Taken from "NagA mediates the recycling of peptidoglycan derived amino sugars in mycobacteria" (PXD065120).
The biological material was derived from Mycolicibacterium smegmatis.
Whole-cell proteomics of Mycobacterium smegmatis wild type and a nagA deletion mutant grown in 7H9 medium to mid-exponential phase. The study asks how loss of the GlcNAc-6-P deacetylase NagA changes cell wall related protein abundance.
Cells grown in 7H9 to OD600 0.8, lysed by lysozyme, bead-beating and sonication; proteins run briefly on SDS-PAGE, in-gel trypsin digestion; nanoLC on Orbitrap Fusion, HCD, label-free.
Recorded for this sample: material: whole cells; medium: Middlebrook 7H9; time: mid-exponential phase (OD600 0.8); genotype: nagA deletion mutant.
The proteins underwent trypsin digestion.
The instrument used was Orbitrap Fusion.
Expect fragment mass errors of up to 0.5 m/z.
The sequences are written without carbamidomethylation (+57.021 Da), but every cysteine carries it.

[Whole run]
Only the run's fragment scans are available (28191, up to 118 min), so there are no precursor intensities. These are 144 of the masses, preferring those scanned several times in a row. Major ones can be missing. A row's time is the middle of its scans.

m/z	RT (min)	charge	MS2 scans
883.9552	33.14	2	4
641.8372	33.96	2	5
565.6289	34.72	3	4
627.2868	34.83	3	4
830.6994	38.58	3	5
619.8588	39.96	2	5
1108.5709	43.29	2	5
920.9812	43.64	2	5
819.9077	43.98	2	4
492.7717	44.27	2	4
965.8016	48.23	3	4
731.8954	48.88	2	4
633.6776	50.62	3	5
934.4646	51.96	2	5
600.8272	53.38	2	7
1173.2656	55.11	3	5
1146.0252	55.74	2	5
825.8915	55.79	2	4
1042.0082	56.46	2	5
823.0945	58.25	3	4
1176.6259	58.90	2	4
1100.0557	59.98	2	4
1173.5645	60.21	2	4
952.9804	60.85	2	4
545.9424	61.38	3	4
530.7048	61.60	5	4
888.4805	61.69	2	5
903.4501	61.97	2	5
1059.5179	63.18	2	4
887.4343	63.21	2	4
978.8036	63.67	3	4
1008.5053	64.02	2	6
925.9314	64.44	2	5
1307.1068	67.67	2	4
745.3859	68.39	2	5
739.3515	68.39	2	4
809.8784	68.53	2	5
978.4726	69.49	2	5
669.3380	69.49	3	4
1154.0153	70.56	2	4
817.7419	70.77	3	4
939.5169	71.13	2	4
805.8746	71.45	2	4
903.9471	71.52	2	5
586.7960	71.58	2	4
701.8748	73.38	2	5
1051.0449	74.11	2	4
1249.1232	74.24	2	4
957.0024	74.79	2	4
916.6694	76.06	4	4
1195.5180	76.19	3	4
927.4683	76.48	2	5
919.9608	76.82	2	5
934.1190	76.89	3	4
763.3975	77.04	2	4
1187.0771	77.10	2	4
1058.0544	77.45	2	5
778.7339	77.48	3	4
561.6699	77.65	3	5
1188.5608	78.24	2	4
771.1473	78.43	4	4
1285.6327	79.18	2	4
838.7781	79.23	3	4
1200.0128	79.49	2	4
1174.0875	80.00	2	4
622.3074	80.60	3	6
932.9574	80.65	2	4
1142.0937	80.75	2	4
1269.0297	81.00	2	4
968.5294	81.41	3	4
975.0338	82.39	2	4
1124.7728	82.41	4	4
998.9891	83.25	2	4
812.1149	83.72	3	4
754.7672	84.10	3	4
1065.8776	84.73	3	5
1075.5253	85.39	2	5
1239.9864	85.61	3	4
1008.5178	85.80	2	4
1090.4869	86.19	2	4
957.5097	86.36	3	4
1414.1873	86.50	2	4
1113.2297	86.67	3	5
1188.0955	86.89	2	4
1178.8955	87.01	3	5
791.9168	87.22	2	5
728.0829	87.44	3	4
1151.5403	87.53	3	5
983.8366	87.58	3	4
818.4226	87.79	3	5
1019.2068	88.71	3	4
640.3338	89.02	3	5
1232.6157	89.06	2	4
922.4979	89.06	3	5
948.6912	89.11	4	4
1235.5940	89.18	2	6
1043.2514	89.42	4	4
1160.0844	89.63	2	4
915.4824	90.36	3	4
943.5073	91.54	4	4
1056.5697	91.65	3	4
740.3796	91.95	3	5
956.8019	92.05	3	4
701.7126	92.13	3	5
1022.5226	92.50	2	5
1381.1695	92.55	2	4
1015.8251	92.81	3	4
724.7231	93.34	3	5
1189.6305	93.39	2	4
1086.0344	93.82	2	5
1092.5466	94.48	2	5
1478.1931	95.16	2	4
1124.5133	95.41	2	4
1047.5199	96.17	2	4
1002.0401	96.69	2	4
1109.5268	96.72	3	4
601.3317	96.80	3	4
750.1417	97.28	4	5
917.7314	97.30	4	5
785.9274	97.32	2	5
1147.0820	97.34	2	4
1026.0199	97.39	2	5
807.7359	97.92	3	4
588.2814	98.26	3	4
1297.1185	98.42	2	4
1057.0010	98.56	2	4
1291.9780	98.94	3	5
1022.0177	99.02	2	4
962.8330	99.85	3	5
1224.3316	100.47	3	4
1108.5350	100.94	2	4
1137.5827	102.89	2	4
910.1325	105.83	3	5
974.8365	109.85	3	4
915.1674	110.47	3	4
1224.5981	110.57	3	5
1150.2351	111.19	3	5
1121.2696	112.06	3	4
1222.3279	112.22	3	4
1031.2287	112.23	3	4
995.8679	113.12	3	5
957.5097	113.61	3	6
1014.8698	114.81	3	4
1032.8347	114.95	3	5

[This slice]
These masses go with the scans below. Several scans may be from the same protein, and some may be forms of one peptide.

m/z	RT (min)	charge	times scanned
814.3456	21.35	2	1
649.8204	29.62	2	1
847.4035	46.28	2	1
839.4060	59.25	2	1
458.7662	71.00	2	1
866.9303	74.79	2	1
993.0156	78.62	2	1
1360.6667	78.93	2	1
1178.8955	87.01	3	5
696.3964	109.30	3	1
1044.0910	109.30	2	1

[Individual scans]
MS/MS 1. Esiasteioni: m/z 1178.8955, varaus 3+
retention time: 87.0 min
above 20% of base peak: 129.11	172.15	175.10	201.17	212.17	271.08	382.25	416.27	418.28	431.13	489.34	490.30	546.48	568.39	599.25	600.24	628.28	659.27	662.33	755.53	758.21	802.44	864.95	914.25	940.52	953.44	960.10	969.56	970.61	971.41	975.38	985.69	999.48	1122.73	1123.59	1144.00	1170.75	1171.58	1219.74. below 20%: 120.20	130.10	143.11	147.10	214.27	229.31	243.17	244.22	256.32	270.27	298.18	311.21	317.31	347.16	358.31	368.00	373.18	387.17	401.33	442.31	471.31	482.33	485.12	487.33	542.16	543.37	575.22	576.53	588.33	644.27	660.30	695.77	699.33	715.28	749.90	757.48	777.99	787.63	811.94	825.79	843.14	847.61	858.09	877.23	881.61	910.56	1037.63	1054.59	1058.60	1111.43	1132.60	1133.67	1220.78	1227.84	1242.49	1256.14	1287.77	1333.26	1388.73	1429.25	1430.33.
Matched peaks: 147.10 y_1, 347.16 y_3, 418.28 y_4, 489.34 y_5, 588.33 y_6, 969.56 y_10, 1132.60 y_11, 1219.74 y_12, 659.27 b_6, 1171.58 b_11, 129.11 y_1-H2O, 471.31 y_5-H2O, 201.17 a_2, 970.61 y_10 isotope, 1220.78 y_12 isotope
Best match: DLEADDRVASVEDVGVGGVDDTTSYPNVAVAAAEK
Certainty: strong
Protein: D-erythrulose-4-phosphate isomerase 2 (derI2, A0R757)

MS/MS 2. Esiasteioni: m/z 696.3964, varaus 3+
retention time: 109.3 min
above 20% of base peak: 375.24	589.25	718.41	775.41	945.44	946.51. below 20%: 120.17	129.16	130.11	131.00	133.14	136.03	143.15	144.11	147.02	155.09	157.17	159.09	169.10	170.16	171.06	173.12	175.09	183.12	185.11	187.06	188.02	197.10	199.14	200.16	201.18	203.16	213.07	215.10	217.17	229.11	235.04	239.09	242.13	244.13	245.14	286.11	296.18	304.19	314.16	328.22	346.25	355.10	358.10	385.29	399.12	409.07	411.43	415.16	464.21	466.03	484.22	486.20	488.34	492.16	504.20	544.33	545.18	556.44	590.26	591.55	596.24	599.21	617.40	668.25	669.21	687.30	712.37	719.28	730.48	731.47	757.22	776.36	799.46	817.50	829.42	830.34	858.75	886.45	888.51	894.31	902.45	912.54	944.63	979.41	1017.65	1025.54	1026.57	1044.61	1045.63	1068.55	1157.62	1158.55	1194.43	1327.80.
Matched peaks: 175.09 y_1, 304.19 y_2, 375.24 y_3, 488.34 y_4, 245.14 y_4++, 589.25 y_5, 718.41 y_6, 775.41 y_7, 888.51 y_8, 945.44 y_9, 1044.61 y_10, 1157.62 y_11, 1327.80 y_13, 201.18 b_2, 314.16 b_3, 411.43 b_4, 817.50 b_8, 157.17 y_1-H2O, 183.12 b_2-H2O, 296.18 b_3-H2O, 799.46 b_8-H2O, 912.54 b_9-H2O, 173.12 a_2, 120.17 imm F, 590.26 y_5 isotope, 719.28 y_6 isotope, 776.36 y_7 isotope, 946.51 y_9 isotope, 1045.63 y_10 isotope, 1158.55 y_11 isotope
Best match: LSIPFTTGLLVGIGETLAER
Certainty: very strong
Protein: FO synthase (MSMEG_5126, A0R2I4)

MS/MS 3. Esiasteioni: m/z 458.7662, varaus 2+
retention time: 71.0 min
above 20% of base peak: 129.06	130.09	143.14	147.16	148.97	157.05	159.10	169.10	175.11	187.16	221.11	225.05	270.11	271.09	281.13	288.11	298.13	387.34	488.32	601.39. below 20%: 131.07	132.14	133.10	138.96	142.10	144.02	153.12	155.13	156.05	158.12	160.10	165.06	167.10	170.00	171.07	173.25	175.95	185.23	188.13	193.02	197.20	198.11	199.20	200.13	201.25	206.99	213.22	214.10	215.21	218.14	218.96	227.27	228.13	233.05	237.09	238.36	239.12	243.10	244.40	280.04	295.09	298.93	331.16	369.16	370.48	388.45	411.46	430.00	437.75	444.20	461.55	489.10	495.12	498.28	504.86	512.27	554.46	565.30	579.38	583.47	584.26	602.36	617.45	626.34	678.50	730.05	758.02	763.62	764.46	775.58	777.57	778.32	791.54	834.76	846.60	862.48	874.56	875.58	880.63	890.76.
Matched peaks: 175.11 y_1, 387.34 y_3, 488.32 y_4, 601.39 y_5, 157.05 y_1-H2O, 270.11 y_2-H2O, 298.13 b_2-H2O, 512.27 b_4-H2O, 288.11 a_2 or y_2, 159.10 imm W, 388.45 y_3 isotope, 602.36 y_5 isotope
Best match: EWLTVLR
Certainty: very strong
Protein: FO synthase (MSMEG_5126, A0R2I4)

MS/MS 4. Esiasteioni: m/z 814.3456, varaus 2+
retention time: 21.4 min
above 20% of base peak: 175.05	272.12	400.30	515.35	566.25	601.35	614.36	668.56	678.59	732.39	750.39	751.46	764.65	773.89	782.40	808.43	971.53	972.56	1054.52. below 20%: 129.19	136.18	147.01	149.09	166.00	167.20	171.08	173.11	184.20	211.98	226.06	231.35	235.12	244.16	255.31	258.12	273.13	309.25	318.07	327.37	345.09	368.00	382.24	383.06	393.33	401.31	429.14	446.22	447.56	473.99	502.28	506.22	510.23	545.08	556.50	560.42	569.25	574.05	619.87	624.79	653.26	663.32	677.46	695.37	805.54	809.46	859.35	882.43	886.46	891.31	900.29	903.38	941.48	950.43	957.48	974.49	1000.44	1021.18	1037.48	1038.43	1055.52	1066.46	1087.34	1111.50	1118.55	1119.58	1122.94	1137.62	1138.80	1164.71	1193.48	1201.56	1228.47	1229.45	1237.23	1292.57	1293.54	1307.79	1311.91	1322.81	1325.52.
Matched peaks: 272.12 y_2, 400.30 y_3, 515.35 y_4, 614.36 y_5, 751.46 y_6, 808.43 y_7, 971.53 y_8, 1118.55 y_9, 510.23 b_5, 1228.47 b_11, 382.24 y_3-H2O, 244.16 b_3-H2O, 345.09 b_4-H2O, 859.35 b_8-H2O, 175.05 b_2 or y_1, 805.54 precursor-H2O++, 136.18 imm Y, 401.31 y_3 isotope, 809.46 y_7 isotope, 972.56 y_8 isotope, 1119.58 y_9 isotope, 1229.45 b_11 isotope
Best match: SSSTM[Oxidation]M[Oxidation]YGHVDQPR
Certainty: very strong
Protein: FO synthase (MSMEG_5126, A0R2I4)

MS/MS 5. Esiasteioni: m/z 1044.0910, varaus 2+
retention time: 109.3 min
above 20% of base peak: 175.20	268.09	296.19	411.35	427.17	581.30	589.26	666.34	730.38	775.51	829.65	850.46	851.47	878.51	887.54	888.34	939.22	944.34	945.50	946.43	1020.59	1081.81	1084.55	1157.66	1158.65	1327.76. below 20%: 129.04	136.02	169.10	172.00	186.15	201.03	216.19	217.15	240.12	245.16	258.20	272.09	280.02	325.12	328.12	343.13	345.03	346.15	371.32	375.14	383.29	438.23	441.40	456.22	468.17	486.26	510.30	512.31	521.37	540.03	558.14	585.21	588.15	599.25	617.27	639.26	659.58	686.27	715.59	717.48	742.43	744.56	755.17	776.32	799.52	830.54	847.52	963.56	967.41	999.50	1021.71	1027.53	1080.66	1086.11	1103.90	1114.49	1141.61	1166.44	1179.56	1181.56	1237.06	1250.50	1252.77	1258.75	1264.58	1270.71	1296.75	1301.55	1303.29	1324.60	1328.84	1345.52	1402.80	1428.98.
The same neutral mass as scan 2, at another charge and at about the same time. Recurring here: that scan's b_4, y_1, y_3, y_5, y_7, y_9, y_11 and y_13.
Matched peaks: 175.20 y_1, 375.14 y_3, 589.26 y_5, 775.51 y_7, 945.50 y_9, 1157.66 y_11, 1270.71 y_12, 1327.76 y_13, 1428.98 y_14, 887.54 y_17++, 944.34 y_18++, 201.03 b_2, 411.35 b_4, 558.14 b_5, 659.58 b_6, 1027.53 y_10-NH3, 1252.77 y_12-H2O, 296.19 b_3-H2O, 742.43 b_7-H2O, 799.52 b_8-H2O, 383.29 a_4, 776.32 y_7 isotope, 946.43 y_9 isotope, 1158.65 y_11 isotope, 1328.84 y_13 isotope
Best match: LSIPFTTGLLVGIGETLAER
Certainty: very strong
Protein: FO synthase (MSMEG_5126, A0R2I4)

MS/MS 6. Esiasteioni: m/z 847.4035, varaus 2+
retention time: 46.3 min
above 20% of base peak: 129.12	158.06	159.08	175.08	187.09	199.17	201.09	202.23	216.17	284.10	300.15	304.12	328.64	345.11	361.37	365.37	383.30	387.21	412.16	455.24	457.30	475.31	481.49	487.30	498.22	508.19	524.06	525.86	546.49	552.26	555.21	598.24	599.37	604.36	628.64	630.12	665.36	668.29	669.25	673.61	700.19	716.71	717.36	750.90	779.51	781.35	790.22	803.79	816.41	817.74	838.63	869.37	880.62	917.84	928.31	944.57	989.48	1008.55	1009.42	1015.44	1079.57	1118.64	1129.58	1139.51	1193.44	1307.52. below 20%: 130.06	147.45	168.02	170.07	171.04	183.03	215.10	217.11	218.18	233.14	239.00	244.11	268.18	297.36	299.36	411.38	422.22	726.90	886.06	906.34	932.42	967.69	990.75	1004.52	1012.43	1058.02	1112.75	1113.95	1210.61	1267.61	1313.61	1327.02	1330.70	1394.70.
Matched peaks: 175.08 y_1, 304.12 y_2, 361.37 y_3, 508.19 y_4, 668.29 y_5, 781.35 y_6, 880.62 y_7, 1008.55 y_8, 1079.57 y_9, 1193.44 y_10, 1307.52 y_11, 1394.70 y_12, 187.09 b_2, 300.15 b_3, 387.21 b_4, 158.06 y_1-NH3, 598.24 b_6-NH3, 159.08 a_2, 838.63 precursor-H2O++, 669.25 y_5 isotope, 1009.42 y_8 isotope
Best match: SVLSNNAQVLCM[Oxidation]GER
Certainty: very strong
Protein: D-erythrulose-4-phosphate isomerase 2 (derI2, A0R757)

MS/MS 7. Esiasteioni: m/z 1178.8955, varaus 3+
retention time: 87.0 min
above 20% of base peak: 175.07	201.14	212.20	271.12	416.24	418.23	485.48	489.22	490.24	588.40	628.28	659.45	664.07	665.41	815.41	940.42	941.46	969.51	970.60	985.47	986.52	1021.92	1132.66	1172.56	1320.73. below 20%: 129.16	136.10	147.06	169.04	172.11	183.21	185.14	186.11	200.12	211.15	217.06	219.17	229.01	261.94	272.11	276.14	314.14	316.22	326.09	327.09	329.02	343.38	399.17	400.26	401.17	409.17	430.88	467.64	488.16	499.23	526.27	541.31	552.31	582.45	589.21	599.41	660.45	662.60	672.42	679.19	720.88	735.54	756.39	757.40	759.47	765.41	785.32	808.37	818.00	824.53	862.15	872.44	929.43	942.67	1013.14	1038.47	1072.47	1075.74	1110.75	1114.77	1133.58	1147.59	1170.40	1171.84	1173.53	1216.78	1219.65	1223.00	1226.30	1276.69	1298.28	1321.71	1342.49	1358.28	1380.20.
Same precursor as scan 1 and at about the same time. The peaks in common include scan 1's y_1, y_4, y_5, y_6, y_10, y_11 and y_12.
Matched peaks: 147.06 y_1, 276.14 y_2, 418.23 y_4, 489.22 y_5, 588.40 y_6, 659.45 y_7, 872.44 y_9, 969.51 y_10, 485.48 y_10++, 1132.66 y_11, 1219.65 y_12, 1320.73 y_13, 815.41 b_7, 985.47 b_9, 1072.47 b_10, 129.16 y_1-H2O, 211.15 b_2-H2O, 526.27 b_5-H2O, 201.14 a_2, 136.10 imm Y, 660.45 y_7 isotope, 970.60 y_10 isotope, 1133.58 y_11 isotope, 1321.71 y_13 isotope
Best match: DLEADDRVASVEDVGVGGVDDTTSYPNVAVAAAEK
Certainty: very strong
Protein: D-erythrulose-4-phosphate isomerase 2 (derI2, A0R757)

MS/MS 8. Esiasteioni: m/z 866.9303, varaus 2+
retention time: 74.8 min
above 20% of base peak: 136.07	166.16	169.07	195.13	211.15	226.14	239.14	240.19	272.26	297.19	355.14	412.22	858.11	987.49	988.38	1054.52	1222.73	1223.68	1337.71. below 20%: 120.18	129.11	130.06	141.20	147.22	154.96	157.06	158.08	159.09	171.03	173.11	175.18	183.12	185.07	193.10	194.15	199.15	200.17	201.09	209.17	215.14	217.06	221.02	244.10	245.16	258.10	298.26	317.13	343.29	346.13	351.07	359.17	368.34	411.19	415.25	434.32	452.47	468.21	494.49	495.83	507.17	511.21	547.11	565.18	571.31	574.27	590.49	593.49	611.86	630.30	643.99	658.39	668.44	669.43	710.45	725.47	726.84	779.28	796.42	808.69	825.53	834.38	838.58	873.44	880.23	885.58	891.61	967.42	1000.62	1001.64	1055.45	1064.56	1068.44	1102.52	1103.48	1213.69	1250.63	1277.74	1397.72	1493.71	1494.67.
Matched peaks: 175.18 y_1, 565.18 y_5, 1064.56 y_10, 1277.74 y_12, 173.11 b_2, 272.26 b_3, 343.29 b_4, 157.06 y_1-H2O, 154.96 b_2-H2O, 967.42 b_10-NH3, 1222.73 b_13-NH3, 244.10 a_3, 858.11 precursor-H2O++, 1223.68 b_13-NH3 isotope
Best match: DGVALNVDEAAIAM[Oxidation]TAR
Certainty: very strong
Protein: FO synthase (MSMEG_5126, A0R2I4)

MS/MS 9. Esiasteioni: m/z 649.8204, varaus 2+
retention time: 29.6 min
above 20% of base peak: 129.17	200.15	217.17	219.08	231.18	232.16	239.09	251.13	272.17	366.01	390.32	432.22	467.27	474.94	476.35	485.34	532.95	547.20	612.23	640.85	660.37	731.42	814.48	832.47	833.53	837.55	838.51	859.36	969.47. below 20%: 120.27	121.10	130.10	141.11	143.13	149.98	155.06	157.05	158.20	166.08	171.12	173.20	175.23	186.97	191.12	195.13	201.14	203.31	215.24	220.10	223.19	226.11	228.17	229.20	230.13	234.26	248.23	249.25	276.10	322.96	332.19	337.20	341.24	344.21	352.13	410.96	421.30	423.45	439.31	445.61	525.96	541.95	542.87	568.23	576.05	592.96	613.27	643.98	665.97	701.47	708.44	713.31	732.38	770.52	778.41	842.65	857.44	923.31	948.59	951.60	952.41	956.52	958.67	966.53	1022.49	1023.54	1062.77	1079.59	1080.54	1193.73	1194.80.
Matched peaks: 175.23 y_1, 232.16 y_2, 432.22 y_4, 547.20 y_5, 660.37 y_6, 731.42 y_7, 832.47 y_8, 969.47 y_9, 485.34 y_9++, 541.95 y_10++, 217.17 b_2, 467.27 b_4, 568.23 b_5, 215.24 y_2-NH3, 344.21 y_3-NH3, 814.48 y_8-H2O, 532.95 y_10-H2O++, 439.31 a_4, 640.85 precursor-H2O++, 732.38 y_7 isotope, 833.53 y_8 isotope
Best match: TDLHTAIDAEGR
Certainty: very strong
Protein: FO synthase (MSMEG_5126, A0R2I4)

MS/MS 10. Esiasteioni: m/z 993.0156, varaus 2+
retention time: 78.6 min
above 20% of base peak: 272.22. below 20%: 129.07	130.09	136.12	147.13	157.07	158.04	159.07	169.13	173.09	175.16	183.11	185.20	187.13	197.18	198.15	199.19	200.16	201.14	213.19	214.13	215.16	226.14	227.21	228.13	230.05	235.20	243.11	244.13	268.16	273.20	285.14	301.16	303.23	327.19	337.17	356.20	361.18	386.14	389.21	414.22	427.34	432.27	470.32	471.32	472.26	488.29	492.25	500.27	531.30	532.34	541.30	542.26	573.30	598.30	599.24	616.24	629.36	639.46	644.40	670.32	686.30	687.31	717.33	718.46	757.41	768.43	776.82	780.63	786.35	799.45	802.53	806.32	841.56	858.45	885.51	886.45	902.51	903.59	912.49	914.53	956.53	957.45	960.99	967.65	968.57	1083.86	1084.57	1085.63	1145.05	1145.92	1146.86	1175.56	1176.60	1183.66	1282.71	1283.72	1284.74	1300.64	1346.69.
Matched peaks: 175.16 y_1, 272.22 y_2, 500.27 y_4, 686.30 y_5, 757.41 y_6, 885.51 y_8, 956.53 y_9, 1084.57 y_10, 1183.66 y_11, 1346.69 y_12, 215.16 b_2, 414.22 b_4, 639.46 b_6, 802.53 b_7, 197.18 b_2-H2O, 268.16 b_3-H2O, 1282.71 b_13-NH3, 187.13 a_2, 136.12 imm Y, 159.07 imm W, 886.45 y_8 isotope, 957.45 y_9 isotope, 1085.63 y_10 isotope
Best match: LTAQPQYVQAGAAWIDPR
Certainty: very strong
Protein: FO synthase (MSMEG_5126, A0R2I4)

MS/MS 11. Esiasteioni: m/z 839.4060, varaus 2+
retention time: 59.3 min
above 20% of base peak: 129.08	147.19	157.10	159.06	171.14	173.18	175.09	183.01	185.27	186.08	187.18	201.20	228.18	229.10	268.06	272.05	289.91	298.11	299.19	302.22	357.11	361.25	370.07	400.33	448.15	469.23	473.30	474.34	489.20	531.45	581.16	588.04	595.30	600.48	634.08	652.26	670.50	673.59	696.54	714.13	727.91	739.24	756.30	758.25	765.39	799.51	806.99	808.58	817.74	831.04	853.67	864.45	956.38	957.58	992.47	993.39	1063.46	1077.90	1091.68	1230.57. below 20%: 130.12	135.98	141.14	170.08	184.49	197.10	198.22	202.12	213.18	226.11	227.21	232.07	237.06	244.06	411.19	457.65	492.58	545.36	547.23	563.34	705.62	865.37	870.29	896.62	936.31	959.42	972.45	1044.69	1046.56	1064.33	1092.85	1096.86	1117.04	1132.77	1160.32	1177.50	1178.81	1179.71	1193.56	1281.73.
Relative to scan 6, the neutral mass is about 16.00 Da lighter. Recurring here: that scan's b_2, y_1 and y_3. Shifted by that mass: scan 6's y_5 to 652.26, y_6 to 765.39, y_7 to 864.45, y_8 to 992.47, y_9 to 1063.46.
Matched peaks: 175.09 y_1, 361.25 y_3, 652.26 y_5, 765.39 y_6, 864.45 y_7, 992.47 y_8, 1063.46 y_9, 1177.50 y_10, 187.18 b_2, 157.10 y_1-H2O, 159.06 a_2, 473.30 a_5, 865.37 y_7 isotope, 993.39 y_8 isotope
Best match: SVLSNNAQVLCMGER
Certainty: very strong
Protein: D-erythrulose-4-phosphate isomerase 2 (derI2, A0R757)

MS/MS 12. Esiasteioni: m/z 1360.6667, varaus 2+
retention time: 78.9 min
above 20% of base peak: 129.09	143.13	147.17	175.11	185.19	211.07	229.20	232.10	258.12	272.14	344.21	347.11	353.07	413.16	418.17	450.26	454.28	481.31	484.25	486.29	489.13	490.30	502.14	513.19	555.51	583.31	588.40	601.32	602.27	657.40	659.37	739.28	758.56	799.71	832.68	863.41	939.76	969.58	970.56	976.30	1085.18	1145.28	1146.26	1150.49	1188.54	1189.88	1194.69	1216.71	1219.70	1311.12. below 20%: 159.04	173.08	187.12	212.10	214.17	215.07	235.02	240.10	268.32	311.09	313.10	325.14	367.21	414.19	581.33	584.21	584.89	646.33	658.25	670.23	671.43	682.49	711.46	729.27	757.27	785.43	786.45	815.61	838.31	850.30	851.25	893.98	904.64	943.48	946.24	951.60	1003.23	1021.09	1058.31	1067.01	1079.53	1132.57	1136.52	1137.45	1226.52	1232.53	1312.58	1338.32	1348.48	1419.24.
Compared with scan 1, the neutral mass is about 814.35 Da lighter. Recurring here: that scan's y_1, y_3, y_4, y_5, y_6, y_10, y_11 and y_12.
Matched peaks: 147.17 y_1, 347.11 y_3, 418.17 y_4, 489.13 y_5, 588.40 y_6, 659.37 y_7, 758.56 y_8, 969.58 y_10, 1132.57 y_11, 1219.70 y_12, 711.46 y_14++, 904.64 y_18++, 1311.12 y_27++, 258.12 b_3, 486.29 b_5, 601.32 b_6, 757.27 b_8, 129.09 y_1-H2O, 240.10 b_3-H2O, 583.31 b_6-H2O, 682.49 b_7-H2O, 739.28 b_8-H2O, 838.31 b_9-H2O, 143.13 a_2, 602.27 b_6 isotope
Best match: VASVEDVGVGGVDDTTSYPNVAVAAAEK
Certainty: very strong
Protein: D-erythrulose-4-phosphate isomerase 2 (derI2, A0R757)

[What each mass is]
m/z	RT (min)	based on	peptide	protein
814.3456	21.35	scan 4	SSSTM[Oxidation]M[Oxidation]YGHVDQPR	FO synthase (A0R2I4)
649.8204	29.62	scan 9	TDLHTAIDAEGR	FO synthase (A0R2I4)
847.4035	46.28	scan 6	SVLSNNAQVLCM[Oxidation]GER	derI2
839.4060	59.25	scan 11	SVLSNNAQVLCMGER	derI2
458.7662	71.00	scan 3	EWLTVLR	FO synthase (A0R2I4)
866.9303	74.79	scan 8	DGVALNVDEAAIAM[Oxidation]TAR	FO synthase (A0R2I4)
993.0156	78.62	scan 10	LTAQPQYVQAGAAWIDPR	FO synthase (A0R2I4)
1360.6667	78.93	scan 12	VASVEDVGVGGVDDTTSYPNVAVAAAEK	derI2
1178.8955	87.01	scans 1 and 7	DLEADDRVASVEDVGVGGVDDTTSYPNVAVAAAEK	derI2
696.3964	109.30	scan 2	LSIPFTTGLLVGIGETLAER	FO synthase (A0R2I4)
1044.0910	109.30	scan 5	LSIPFTTGLLVGIGETLAER	FO synthase (A0R2I4)

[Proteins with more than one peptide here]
- Scans 1, 6, 7, 11 and 12: 3 peptides of D-erythrulose-4-phosphate isomerase 2 (derI2, A0R757). These scans cover residues 23-57 and 100-114 of its 152 residues.
- Scans 2, 3, 4, 5, 8, 9 and 10: 6 peptides of FO synthase (MSMEG_5126, A0R2I4). These scans cover residues 52-68, 268-287, 409-426, 465-476, 669-675 and 722-735 of its 874 residues.